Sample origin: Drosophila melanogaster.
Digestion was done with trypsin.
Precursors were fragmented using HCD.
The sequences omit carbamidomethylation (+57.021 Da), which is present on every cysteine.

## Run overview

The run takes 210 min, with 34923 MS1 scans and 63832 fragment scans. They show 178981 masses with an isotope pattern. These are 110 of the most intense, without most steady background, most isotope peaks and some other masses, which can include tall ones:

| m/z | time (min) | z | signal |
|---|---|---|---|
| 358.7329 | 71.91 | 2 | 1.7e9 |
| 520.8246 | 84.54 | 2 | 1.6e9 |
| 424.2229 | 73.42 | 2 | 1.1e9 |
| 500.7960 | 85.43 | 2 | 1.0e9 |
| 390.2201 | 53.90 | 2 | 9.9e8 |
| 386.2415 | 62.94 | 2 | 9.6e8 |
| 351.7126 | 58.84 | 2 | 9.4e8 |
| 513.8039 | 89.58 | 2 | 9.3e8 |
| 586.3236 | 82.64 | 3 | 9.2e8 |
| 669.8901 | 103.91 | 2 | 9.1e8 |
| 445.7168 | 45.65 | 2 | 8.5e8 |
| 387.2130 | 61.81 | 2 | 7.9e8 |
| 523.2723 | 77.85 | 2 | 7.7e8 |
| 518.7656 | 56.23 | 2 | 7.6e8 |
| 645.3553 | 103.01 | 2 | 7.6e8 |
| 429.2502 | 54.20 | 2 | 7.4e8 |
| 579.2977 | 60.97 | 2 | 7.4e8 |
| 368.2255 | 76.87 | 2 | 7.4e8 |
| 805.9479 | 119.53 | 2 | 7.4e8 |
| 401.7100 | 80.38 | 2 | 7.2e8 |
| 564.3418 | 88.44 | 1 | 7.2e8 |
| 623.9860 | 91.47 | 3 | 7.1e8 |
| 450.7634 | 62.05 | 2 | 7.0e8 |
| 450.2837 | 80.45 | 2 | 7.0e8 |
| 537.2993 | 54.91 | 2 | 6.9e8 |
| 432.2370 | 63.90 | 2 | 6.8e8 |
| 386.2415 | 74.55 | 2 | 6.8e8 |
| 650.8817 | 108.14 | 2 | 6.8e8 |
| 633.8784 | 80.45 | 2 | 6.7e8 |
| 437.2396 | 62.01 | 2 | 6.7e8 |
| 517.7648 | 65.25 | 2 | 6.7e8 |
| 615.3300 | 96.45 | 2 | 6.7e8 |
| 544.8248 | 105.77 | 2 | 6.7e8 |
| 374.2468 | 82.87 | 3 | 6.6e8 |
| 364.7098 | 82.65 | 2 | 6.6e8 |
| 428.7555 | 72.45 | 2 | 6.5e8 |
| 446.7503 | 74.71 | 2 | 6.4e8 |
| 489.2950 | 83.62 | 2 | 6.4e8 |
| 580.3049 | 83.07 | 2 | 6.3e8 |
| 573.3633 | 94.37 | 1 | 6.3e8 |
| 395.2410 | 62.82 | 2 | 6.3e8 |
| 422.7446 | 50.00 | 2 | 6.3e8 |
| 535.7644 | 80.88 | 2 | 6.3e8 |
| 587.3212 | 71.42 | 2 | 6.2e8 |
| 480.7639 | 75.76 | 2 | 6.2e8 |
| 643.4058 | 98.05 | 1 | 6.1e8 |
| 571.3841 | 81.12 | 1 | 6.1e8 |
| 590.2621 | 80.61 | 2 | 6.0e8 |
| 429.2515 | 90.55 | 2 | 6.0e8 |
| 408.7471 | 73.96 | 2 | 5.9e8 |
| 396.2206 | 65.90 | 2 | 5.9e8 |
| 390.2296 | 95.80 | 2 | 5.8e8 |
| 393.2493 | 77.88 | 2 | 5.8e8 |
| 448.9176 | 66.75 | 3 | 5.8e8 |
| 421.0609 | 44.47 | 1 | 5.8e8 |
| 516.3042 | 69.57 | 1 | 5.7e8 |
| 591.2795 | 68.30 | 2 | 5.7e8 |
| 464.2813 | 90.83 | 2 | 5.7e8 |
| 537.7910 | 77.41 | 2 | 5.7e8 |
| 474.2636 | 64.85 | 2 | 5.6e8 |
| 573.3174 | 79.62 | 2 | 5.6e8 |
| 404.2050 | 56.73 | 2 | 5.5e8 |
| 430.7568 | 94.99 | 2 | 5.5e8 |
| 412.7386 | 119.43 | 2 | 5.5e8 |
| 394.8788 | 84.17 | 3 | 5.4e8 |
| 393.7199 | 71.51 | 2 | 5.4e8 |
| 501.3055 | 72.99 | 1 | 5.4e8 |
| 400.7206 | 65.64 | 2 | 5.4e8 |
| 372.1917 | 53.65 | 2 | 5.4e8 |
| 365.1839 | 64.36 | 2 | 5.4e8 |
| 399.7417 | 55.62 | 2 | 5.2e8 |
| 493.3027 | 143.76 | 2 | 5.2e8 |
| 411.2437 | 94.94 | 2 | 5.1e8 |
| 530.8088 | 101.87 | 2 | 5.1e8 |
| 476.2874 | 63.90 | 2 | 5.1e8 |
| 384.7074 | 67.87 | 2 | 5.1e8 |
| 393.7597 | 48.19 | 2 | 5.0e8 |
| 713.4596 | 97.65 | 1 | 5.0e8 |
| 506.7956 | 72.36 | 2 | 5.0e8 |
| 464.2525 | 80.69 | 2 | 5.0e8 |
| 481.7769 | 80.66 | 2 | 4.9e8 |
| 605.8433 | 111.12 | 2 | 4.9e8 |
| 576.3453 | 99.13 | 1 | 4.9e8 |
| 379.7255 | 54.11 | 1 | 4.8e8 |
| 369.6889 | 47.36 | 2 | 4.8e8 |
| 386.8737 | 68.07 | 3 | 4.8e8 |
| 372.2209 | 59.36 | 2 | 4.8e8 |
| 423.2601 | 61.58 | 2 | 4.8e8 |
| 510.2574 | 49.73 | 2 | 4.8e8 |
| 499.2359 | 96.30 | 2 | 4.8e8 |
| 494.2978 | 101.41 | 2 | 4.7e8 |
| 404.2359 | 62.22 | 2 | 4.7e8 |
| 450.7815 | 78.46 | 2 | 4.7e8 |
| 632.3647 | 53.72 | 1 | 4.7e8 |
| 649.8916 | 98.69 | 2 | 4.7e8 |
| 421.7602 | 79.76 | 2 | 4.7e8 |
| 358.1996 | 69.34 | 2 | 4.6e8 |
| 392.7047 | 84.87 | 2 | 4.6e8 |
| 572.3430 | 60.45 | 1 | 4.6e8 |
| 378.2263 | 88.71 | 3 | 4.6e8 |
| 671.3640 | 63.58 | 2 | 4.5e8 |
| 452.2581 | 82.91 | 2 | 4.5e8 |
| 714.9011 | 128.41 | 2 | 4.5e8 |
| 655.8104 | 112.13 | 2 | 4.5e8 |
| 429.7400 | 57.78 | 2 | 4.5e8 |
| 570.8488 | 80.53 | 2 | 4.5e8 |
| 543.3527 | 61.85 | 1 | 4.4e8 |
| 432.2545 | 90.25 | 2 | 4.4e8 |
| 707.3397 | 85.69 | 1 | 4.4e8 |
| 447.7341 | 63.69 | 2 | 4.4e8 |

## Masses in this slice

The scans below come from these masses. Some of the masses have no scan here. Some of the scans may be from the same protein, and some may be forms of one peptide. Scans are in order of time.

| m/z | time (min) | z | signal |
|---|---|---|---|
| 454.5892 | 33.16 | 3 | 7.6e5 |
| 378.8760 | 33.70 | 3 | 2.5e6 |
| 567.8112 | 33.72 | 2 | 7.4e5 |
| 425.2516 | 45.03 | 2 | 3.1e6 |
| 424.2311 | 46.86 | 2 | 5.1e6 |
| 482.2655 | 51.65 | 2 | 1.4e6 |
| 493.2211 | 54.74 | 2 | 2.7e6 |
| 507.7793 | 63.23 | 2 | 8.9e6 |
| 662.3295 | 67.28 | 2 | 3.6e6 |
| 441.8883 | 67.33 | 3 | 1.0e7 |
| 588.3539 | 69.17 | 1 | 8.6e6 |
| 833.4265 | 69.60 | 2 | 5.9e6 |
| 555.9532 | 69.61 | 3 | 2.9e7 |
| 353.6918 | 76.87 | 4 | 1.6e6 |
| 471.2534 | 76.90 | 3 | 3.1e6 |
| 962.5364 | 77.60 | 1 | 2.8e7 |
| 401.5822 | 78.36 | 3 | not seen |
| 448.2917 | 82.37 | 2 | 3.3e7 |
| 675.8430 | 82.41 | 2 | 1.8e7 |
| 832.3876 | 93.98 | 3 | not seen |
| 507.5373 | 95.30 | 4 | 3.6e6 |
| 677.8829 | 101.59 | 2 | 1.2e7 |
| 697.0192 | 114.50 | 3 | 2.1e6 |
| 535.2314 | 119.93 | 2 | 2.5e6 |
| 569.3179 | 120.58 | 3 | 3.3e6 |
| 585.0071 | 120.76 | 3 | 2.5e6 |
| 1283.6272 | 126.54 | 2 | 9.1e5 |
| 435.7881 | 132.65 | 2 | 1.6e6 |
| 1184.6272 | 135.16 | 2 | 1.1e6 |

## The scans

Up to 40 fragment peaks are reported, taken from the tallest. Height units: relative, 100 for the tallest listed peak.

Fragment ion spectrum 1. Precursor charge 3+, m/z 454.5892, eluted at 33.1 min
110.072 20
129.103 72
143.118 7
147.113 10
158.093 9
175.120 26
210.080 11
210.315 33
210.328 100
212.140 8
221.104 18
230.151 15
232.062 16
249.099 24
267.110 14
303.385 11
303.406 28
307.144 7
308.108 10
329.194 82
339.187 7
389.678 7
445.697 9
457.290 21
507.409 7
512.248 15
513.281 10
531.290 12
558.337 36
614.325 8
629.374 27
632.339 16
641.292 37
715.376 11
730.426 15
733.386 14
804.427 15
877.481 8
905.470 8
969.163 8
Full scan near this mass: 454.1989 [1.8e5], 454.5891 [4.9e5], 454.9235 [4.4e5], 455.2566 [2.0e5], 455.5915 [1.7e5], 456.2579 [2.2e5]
Best hit: ARTTTTTATKPGR [99%]
Matched peaks: 158.09 is y1-NH3, 175.12 is y1, 329.19 is b3, 457.29 is y4, 513.28 is b5-H2O, 531.29 is b5, 558.34 is y5, 614.33 is b6-H2O, 629.37 is y6, 632.34 is b6, 715.38 is b7-H2O, 730.43 is y7, 733.39 is b7, 804.43 is b8, 877.48 is a9, 905.47 is b9

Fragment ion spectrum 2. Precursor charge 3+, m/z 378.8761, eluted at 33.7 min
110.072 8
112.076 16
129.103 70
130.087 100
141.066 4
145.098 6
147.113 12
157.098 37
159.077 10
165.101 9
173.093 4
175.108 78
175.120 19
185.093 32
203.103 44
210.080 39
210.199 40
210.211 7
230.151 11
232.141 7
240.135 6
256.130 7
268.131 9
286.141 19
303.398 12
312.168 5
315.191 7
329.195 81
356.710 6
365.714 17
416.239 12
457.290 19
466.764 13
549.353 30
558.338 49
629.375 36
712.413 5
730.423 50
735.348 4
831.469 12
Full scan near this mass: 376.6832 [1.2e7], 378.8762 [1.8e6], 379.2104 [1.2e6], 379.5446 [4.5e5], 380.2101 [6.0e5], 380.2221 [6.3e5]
Compared with scan 1, this peptide measures about 227.14 Da lighter. The peaks in common include that scan's y1, y4, y5, y6 and y7.
Best hit: TTTTTATKPGR [99%]
Matched peaks: 145.10 is int. TA-CO, 165.10 is y3++, 173.09 is int. TA, 175.11 is a2, 175.12 is y1, 185.09 is b2-H2O, 203.10 is b2, 230.15 is int. TK, 232.14 is y2, 286.14 is b3-H2O, 312.17 is y3-NH3, 315.19 is y6++, 329.20 is y3, 356.71 is y7-H2O++, 365.71 is y7++, 416.24 is y8++, 457.29 is y4, 466.76 is y9++, 558.34 is y5, 629.38 is y6, 712.41 is y7-H2O, 730.42 is y7, 831.47 is y8

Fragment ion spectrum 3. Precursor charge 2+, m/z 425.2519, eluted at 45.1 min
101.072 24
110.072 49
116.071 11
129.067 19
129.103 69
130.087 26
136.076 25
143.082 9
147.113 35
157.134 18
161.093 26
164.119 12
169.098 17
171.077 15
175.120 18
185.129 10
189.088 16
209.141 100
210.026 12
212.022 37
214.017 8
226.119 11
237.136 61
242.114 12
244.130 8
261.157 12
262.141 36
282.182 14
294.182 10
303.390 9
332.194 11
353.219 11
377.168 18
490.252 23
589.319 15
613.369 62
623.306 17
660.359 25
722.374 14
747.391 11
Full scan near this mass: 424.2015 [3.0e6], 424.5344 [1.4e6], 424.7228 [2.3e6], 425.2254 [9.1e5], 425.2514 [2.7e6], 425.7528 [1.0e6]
Best hit: HVPALANK [98%]
Matched peaks: 110.07 is imm(H), 129.10 is y1-H2O, 130.09 is y1-NH3, 147.11 is y1, 209.14 is a2, 237.14 is b2, 244.13 is y2-NH3, 261.16 is y2, 282.18 is int. PAL, 332.19 is y3, 353.22 is int. PALA, 613.37 is y6

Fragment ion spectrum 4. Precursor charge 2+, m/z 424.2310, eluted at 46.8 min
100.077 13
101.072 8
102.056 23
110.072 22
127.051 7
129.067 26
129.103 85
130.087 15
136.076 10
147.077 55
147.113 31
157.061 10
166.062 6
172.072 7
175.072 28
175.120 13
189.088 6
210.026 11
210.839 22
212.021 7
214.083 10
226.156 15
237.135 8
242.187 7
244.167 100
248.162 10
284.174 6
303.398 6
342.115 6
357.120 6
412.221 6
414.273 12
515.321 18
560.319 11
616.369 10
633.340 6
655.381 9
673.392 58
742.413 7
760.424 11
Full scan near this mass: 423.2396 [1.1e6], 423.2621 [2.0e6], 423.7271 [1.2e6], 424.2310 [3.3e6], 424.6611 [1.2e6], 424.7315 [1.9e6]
Best hit: SSGTTGLPK [99%]
Matched peaks: 129.10 is y1-H2O, 130.09 is y1-NH3, 147.08 is a2, 147.11 is y1, 157.06 is b2-H2O, 175.07 is b2, 214.08 is b3-H2O, 226.16 is y2-H2O, 244.17 is y2, 414.27 is y4, 515.32 is y5, 616.37 is y6, 655.38 is y7-H2O, 673.39 is y7, 742.41 is y8-H2O, 760.42 is y8

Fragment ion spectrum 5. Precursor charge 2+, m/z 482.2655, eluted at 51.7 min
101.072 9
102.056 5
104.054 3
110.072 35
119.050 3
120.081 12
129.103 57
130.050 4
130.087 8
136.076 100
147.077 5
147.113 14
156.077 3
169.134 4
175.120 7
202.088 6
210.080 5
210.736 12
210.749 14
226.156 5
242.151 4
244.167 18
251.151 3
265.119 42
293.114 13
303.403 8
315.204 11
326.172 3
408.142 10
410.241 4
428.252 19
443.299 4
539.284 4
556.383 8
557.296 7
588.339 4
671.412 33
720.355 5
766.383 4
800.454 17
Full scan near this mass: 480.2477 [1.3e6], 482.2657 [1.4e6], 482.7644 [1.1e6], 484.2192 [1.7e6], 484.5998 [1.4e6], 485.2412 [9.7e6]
Best hit: YEDLKAPK [90%]
Matched peaks: 102.06 is imm(E), 129.10 is y1-H2O, 130.09 is y1-NH3, 136.08 is imm(Y), 147.11 is y1, 226.16 is y2-H2O, 244.17 is y2, 265.12 is a2, 293.11 is b2, 315.20 is y3, 408.14 is b3, 428.25 is int. DLKA, 443.30 is y4, 556.38 is y5, 671.41 is y6, 720.36 is b6, 800.45 is y7

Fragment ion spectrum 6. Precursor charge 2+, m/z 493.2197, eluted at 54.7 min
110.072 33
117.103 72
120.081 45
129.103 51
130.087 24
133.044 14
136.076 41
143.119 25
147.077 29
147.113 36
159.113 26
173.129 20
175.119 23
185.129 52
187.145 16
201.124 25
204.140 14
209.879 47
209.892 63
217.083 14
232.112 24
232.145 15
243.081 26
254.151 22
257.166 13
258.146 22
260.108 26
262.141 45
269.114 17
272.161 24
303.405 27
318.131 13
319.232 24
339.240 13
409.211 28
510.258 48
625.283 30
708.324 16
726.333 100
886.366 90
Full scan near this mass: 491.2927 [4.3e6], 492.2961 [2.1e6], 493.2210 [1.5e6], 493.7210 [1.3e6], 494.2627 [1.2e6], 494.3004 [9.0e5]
Best hit: VCTDTFDK [99%]
Matched peaks: 120.08 is imm(F), 129.10 is y1-H2O, 130.09 is y1-NH3, 133.04 is imm(C(cam)), 147.11 is y1, 232.11 is a2, 260.11 is b2, 262.14 is y2, 318.13 is int. TDT, 409.21 is y3, 510.26 is y4, 625.28 is y5, 708.32 is y6-H2O, 726.33 is y6, 886.37 is y7

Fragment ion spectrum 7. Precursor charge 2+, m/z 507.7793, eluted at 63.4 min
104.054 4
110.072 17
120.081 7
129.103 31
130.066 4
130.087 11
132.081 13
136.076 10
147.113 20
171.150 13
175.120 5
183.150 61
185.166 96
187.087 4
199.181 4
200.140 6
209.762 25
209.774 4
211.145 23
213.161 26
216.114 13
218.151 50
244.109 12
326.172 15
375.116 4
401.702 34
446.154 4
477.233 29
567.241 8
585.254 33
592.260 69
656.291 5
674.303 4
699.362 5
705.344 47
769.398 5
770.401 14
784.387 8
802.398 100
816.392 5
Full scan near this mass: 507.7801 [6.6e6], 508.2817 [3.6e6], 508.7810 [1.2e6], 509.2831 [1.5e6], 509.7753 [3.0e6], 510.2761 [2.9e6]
Best hit: IVPLDGSDAK [99%]
Matched peaks: 129.10 is y1-H2O, 130.09 is y1-NH3, 147.11 is y1, 183.15 is int. PL-CO, 185.17 is a2, 200.14 is y2-H2O, 211.15 is int. PL, 213.16 is b2, 218.15 is y2, 326.17 is int. PLD, 375.12 is int. DGSD, 401.70 is y8++, 477.23 is y5, 585.25 is int. PLDGSD, 592.26 is y6, 705.34 is y7, 784.39 is y8-H2O, 802.40 is y8

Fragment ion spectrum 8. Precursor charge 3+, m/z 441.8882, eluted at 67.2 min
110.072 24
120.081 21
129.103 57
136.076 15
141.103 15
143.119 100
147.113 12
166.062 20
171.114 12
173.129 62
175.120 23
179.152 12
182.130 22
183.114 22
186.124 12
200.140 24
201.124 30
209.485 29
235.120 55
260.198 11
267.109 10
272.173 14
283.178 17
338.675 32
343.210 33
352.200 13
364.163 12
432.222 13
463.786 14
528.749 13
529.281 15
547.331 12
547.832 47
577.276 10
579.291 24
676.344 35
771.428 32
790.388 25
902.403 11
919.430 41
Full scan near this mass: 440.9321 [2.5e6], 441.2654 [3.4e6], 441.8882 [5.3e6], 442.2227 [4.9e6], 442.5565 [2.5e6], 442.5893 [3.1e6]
Best hit: GIPHEFNGEAPR [98%]
Matched peaks: 110.07 is imm(H), 120.08 is imm(F), 143.12 is a2, 171.11 is b2, 175.12 is y1, 272.17 is y2, 343.21 is y3, 364.16 is int. PHE, 528.75 is y9++, 577.28 is y10++, 790.39 is y7, 902.40 is y8-NH3, 919.43 is y8

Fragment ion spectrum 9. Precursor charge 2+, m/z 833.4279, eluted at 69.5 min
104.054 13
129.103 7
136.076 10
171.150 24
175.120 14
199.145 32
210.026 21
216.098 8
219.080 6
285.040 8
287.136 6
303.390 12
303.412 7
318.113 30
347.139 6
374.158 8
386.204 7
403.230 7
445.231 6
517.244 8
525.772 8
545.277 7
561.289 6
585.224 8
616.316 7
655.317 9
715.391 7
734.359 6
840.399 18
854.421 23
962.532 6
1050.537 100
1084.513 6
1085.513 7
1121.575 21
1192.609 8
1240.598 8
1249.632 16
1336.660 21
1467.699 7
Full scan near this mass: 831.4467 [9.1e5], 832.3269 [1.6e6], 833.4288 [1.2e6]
Best hit: VVMSGAAPIGQHDVER [99%]
Matched peaks: 104.05 is imm(M), 171.15 is a2, 175.12 is y1, 199.15 is b2, 216.10 is int. SGA, 219.08 is int. MS, 287.14 is y2-NH3, 347.14 is int. MSGA, 386.20 is y3-NH3, 403.23 is y3, 525.77 is y9++, 545.28 is b6, 561.29 is y10++, 616.32 is b7, 655.32 is y5, 734.36 is y14++, 840.40 is y7, 1050.54 is y9, 1121.58 is y10, 1192.61 is y11, 1249.63 is y12, 1336.66 is y13, 1467.70 is y14

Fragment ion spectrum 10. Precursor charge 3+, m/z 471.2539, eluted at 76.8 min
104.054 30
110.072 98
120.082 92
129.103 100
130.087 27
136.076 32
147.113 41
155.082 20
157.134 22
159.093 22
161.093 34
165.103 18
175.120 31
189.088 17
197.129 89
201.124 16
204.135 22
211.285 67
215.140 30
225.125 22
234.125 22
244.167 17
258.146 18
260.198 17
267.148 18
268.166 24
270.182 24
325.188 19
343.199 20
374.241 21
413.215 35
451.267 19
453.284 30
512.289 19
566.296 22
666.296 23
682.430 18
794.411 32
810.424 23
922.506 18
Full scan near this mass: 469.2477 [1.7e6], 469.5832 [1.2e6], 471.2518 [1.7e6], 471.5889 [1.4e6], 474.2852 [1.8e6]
Best hit: TSTSLKEVDIYR [99%]
Matched peaks: 136.08 is imm(Y), 161.09 is a2, 175.12 is y1, 189.09 is b2, 451.27 is y3, 566.30 is y4, 794.41 is y6, 922.51 is y7

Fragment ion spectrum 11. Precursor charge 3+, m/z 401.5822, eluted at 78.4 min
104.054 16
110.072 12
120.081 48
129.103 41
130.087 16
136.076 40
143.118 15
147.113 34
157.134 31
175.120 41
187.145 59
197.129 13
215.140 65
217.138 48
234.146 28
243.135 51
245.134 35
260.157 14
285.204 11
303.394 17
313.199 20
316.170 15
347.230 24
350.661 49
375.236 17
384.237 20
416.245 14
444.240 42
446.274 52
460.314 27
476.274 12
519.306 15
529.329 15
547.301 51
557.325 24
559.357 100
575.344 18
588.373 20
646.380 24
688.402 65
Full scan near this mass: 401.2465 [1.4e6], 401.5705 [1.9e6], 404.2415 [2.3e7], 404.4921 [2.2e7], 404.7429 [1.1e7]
Best hit: IRNYPVLLSK [99%]
Matched peaks: 129.10 is y1-H2O, 130.09 is y1-NH3, 136.08 is imm(Y), 147.11 is y1, 234.15 is y2, 347.23 is y3, 384.24 is b3, 460.31 is y4, 519.31 is a4, 547.30 is b4

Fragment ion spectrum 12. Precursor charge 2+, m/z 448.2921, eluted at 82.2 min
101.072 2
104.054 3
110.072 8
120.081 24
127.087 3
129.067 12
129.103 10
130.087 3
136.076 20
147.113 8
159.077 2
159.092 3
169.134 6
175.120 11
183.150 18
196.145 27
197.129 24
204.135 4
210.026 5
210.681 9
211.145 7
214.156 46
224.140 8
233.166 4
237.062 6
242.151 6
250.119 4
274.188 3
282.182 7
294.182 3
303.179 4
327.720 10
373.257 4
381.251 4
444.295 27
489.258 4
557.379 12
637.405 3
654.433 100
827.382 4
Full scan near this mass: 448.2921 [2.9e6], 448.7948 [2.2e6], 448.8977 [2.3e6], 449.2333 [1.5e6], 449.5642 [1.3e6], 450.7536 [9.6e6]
Best hit: QIPIAVVR [99%]
Matched peaks: 101.07 is a1, 175.12 is y1, 183.15 is int. IP-CO, 211.15 is int. IP, 214.16 is a2, 224.14 is b2-H2O, 242.15 is b2, 274.19 is y2, 282.18 is int. PIA, 327.72 is y6++, 373.26 is y3, 381.25 is int. PIAV, 444.30 is y4, 557.38 is y5, 637.41 is y6-NH3, 654.43 is y6

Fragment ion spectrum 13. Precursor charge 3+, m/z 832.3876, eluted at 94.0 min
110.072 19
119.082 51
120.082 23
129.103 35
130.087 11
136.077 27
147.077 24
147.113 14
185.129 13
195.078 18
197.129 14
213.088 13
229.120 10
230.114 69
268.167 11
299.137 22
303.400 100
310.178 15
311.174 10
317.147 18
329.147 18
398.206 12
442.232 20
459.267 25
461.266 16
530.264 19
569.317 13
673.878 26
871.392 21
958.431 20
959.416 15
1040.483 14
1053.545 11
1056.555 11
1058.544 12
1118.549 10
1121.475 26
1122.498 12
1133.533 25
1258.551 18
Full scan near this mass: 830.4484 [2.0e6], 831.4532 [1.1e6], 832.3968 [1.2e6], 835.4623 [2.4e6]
Best hit: TQSVSETDKFLHYSPEDGYYK selected as M+1 [90%]
Matched peaks: 110.07 is imm(H), 120.08 is imm(F), 129.10 is y1-H2O, 130.09 is y1-NH3, 136.08 is imm(Y), 147.08 is y2-NH3++, 147.11 is y1, 213.09 is b2-NH3, 230.11 is b2, 299.14 is b3-H2O, 310.18 is y2, 317.15 is b3, 398.21 is b4-H2O, 530.26 is y4, 871.39 is y7, 958.43 is y8, 1121.48 is y9, 1258.55 is y10

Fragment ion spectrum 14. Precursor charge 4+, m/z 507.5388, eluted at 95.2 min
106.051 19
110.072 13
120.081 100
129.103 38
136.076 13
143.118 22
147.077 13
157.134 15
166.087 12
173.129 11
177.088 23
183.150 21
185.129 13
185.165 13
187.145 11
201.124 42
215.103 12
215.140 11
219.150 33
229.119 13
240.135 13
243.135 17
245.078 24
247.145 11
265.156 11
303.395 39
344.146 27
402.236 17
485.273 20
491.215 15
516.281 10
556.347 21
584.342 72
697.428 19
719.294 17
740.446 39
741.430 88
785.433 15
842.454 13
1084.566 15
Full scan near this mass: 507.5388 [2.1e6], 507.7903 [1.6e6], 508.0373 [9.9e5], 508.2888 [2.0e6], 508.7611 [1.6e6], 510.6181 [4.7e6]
Best hit: KLEGGVIFVDEVPKNPTGK [90%]
Matched peaks: 120.08 is imm(F), 129.10 is y1-H2O, 344.15 is int. VDE, 402.24 is y4, 485.27 is b5, 491.22 is int. FVDE, 516.28 is y5, 556.35 is a6, 584.34 is b6, 697.43 is b7, 741.43 is y7, 1084.57 is y10

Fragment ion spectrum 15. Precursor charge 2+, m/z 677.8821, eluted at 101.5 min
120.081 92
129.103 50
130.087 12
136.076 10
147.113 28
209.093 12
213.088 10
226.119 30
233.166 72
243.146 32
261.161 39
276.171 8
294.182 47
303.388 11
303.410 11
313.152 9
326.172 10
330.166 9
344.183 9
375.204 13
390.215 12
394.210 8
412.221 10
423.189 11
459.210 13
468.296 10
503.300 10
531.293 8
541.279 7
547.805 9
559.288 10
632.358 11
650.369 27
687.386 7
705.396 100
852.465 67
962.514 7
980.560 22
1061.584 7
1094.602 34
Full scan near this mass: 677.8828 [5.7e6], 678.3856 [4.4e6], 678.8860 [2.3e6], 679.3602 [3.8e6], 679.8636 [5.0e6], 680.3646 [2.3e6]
Best hit: FLNKFPNTVFK [99%]
Matched peaks: 120.08 is imm(F), 129.10 is y1-H2O, 130.09 is y1-NH3, 147.11 is y1, 233.17 is a2, 243.15 is int. NK, 261.16 is b2, 276.17 is y2-H2O, 294.18 is y2, 313.15 is int. PNT, 375.20 is b3, 390.22 is int. NKF, 412.22 is int. PNTV, 503.30 is b4, 531.29 is b9++, 547.81 is y9++, 559.29 is int. PNTVF, 632.36 is b5-H2O, 650.37 is b5, 687.39 is y6-H2O, 705.40 is y6, 852.47 is y7, 962.51 is b8, 980.56 is y8, 1061.58 is b9, 1094.60 is y9

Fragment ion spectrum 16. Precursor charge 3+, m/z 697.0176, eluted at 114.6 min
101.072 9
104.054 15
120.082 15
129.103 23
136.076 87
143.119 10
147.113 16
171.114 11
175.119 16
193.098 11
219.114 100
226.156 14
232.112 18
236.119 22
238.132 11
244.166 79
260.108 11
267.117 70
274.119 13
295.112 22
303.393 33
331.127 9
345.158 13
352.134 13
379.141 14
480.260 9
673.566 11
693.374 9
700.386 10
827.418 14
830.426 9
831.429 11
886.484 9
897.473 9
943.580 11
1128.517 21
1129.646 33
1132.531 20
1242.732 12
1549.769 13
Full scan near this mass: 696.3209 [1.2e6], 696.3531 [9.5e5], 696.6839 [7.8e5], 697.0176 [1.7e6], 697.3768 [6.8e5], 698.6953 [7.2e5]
Best hit: YMGYSNEIGESFRPLVPK selected as M+2 [80%]; else YMGYSN[Deamidated]EIGESFRPLVPK selected as M+1 [10%]
Matched peaks for the leading candidate: 104.05 is imm(M), 120.08 is imm(F), 129.10 is y1-H2O, 136.08 is imm(Y), 143.12 is int. IG-CO, 147.11 is y1, 171.11 is int. IG, 226.16 is y2-H2O, 244.17 is y2, 267.12 is a2, 295.11 is b2, 331.13 is int. SNE, 352.13 is b3, 943.58 is y8, 1129.65 is y10, 1242.73 is y11

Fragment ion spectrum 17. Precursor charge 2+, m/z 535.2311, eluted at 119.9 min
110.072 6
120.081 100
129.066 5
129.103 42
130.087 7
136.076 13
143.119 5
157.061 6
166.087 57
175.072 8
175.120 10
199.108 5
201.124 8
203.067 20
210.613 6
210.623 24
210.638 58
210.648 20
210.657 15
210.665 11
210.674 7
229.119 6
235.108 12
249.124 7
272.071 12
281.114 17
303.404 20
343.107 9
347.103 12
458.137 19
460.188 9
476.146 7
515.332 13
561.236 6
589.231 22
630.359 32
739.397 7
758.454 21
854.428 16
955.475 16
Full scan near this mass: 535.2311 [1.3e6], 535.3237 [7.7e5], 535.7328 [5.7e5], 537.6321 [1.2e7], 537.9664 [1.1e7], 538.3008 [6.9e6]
Best hit: none found

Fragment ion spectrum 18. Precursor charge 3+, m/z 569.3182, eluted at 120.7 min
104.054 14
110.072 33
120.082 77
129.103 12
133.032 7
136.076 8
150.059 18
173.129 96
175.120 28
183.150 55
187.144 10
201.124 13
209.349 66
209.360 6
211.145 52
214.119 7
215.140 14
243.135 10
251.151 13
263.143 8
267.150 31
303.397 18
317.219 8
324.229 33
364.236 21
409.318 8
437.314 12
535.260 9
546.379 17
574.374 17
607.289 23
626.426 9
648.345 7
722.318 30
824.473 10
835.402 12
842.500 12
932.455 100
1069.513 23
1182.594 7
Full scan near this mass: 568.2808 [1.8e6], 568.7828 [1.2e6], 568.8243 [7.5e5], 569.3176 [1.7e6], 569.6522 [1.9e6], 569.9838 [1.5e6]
Best hit: SIPLIIHPIDSMVDR [99%]
Matched peaks: 104.05 is imm(M), 110.07 is imm(H), 173.13 is a2, 175.12 is y1, 183.15 is int. IP-CO, 201.12 is b2, 211.15 is int. IP, 251.15 is int. IH, 324.23 is int. IPL, 364.24 is int. IIH, 437.31 is int. IPLI, 535.26 is y9++, 574.37 is int. PLIIH, 607.29 is y5, 648.35 is y11++, 722.32 is y6, 835.40 is y7, 932.46 is y8, 1069.51 is y9, 1182.59 is y10

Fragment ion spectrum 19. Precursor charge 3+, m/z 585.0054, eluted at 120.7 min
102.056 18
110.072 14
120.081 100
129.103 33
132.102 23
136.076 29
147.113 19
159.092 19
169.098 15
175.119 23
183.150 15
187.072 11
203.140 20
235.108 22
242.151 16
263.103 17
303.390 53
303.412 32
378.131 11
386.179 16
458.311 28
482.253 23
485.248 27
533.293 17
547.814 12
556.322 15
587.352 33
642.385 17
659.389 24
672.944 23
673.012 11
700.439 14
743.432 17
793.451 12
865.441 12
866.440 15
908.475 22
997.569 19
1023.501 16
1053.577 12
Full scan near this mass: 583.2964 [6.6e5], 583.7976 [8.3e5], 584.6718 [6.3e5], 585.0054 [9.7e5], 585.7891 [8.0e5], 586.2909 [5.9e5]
Best hit: VKGFQVPPAELEAVLR [90%]
Matched peaks: 102.06 is imm(E), 120.08 is imm(F), 175.12 is y1, 458.31 is y4, 547.81 is y10++, 587.35 is y5, 659.39 is b6, 700.44 is y6, 997.57 is y9, 1053.58 is b10
Likely interfering peptide: FDDFLDLASK (2+, m/z 585.79): 147.11 is y1, 263.10 is b2, 378.13 is b3, 533.29 is y5, 793.45 is y7, 908.48 is y8, 1023.50 is y9

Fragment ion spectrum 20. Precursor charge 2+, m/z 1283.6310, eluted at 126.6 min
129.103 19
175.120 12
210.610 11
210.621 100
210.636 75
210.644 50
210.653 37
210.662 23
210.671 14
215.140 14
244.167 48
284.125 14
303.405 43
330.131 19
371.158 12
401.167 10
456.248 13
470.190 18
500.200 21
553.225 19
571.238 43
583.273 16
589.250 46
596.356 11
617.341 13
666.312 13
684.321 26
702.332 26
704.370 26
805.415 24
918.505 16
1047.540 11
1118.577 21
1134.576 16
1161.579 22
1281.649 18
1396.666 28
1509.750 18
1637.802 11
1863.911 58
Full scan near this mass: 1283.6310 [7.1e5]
Best hit: TSAEEALPEGAIDFSELTSTQNVR selected as M+1 [99%]
Matched peaks: 175.12 is y1, 215.14 is int. LT, 284.13 is int. PEG, 330.13 is int. AEE, 371.16 is b4-H2O, 401.17 is int. AEEA, 500.20 is b5-H2O, 571.24 is b6-H2O, 583.27 is int. PEGAID, 589.25 is b6, 617.34 is y5, 684.32 is b7-H2O, 702.33 is b7, 704.37 is y6, 805.42 is y7, 918.51 is y8, 1047.54 is y9, 1134.58 is y10, 1281.65 is y11, 1396.67 is y12, 1509.75 is y13, 1637.80 is y15, 1863.91 is y17

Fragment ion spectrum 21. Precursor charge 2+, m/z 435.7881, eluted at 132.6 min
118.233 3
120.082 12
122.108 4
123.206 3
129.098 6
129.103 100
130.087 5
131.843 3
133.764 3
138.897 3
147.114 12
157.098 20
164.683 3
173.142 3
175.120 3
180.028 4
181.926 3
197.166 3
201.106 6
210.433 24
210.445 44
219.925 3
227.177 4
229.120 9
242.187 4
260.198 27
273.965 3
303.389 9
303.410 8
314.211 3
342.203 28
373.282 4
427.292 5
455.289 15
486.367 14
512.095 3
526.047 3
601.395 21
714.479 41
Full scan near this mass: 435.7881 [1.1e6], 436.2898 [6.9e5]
Best hit: GVLDLILK [99%]
Matched peaks: 129.10 is a2, 130.09 is y1-NH3, 147.11 is y1, 157.10 is b2, 227.18 is int. LI, 229.12 is int. LD, 242.19 is a3, 260.20 is y2, 342.20 is int. LDL, 373.28 is y3, 455.29 is int. LDLI, 486.37 is y4, 601.40 is y5, 714.48 is y6

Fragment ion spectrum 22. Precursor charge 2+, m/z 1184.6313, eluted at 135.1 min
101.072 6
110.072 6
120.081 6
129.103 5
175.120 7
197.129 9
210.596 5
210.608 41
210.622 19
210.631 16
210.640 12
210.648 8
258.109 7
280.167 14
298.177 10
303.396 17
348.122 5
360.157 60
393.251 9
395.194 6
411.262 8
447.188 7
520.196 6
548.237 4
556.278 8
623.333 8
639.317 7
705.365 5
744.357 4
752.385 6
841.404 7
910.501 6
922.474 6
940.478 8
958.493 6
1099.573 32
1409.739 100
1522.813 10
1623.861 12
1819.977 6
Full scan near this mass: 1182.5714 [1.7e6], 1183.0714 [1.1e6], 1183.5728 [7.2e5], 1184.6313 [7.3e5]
Best hit: TSPFDPVTIPNVPLHEYVWR selected as M+1 [90%]
Matched peaks: 110.07 is imm(H), 120.08 is imm(F), 175.12 is y1, 197.13 is int. PV, 280.17 is int. PVT-H2O, 298.18 is int. PVT, 360.16 is int. PFD, 411.26 is int. PVTI, 447.19 is int. SPFD, 548.24 is b5, 556.28 is int. PFDPV, 623.33 is y4, 705.37 is y11++, 744.36 is b7, 910.50 is y15++, 940.48 is b9-H2O, 958.49 is b9, 1099.57 is y8, 1409.74 is y11, 1522.81 is y12, 1623.86 is y13, 1819.98 is y15

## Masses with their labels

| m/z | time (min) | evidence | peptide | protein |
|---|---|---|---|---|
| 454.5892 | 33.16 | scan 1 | ARTTTTTATKPGR | slf |
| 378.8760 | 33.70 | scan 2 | TTTTTATKPGR | slf |
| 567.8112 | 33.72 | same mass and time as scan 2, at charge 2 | TTTTTATKPGR | slf |
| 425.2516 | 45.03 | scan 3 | HVPALANK | slf |
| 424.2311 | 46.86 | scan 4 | SSGTTGLPK | pdgy |
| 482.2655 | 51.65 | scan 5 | YEDLKAPK | pdgy |
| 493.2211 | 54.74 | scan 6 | VCTDTFDK | bs13c01.y1 |
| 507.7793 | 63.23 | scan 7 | IVPLDGSDAK | pdgy |
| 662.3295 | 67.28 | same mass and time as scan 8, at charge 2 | GIPHEFNGEAPR | pdgy |
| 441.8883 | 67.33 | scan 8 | GIPHEFNGEAPR | pdgy |
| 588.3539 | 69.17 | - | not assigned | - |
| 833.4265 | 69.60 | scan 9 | VVMSGAAPIGQHDVER | pdgy |
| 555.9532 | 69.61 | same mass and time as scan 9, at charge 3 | VVMSGAAPIGQHDVER | pdgy |
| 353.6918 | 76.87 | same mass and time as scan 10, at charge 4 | TSTSLKEVDIYR | bs13c01.y1 |
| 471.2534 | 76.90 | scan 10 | TSTSLKEVDIYR | bs13c01.y1 |
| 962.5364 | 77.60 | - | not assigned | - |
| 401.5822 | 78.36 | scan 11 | IRNYPVLLSK | GH02741p3 (B7YZN4) |
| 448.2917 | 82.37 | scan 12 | QIPIAVVR | pdgy |
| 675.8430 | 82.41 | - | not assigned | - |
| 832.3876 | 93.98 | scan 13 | TQSVSETDKFLHYSPEDGYYK selected as M+1 | pdgy |
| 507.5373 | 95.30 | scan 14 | KLEGGVIFVDEVPKNPTGK | pdgy |
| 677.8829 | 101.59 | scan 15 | FLNKFPNTVFK | pdgy |
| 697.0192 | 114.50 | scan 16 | YMGYSNEIGESFRPLVPK selected as M+2 (uncertain) | bs13c01.y1 |
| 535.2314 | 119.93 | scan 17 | not assigned | - |
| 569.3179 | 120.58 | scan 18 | SIPLIIHPIDSMVDR | bs13c01.y1 |
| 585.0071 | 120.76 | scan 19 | VKGFQVPPAELEAVLR | pdgy |
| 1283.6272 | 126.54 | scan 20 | TSAEEALPEGAIDFSELTSTQNVR selected as M+1 | pdgy |
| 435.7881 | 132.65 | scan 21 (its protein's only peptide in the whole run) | GVLDLILK | pst (rests on one peptide) |
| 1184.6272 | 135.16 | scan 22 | TSPFDPVTIPNVPLHEYVWR selected as M+1 | pdgy |

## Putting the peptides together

- Scans 1, 2 and 3: 3 peptides of HL04814p (slf, Q8SZK9). These scans cover residues 20-32 and 61-68 of its 231 residues.
- Scans 4, 5, 7, 8, 9, 12, 13, 14, 15, 19, 20 and 22: 12 peptides of Luciferin 4-monooxygenase (pdgy, Q9VXZ8). These scans cover residues 43-83, 199-238, 251-259, 365-391, 427-436, 500-515, 527-538 and 567-585 of its 597 residues.
- Scans 6, 10, 16 and 18: 4 peptides of Mitochondrial fission process protein 1 (bs13c01.y1, Q9VX02). These scans cover residues 17-28, 34-51, 65-72 and 139-153 of its 164 residues.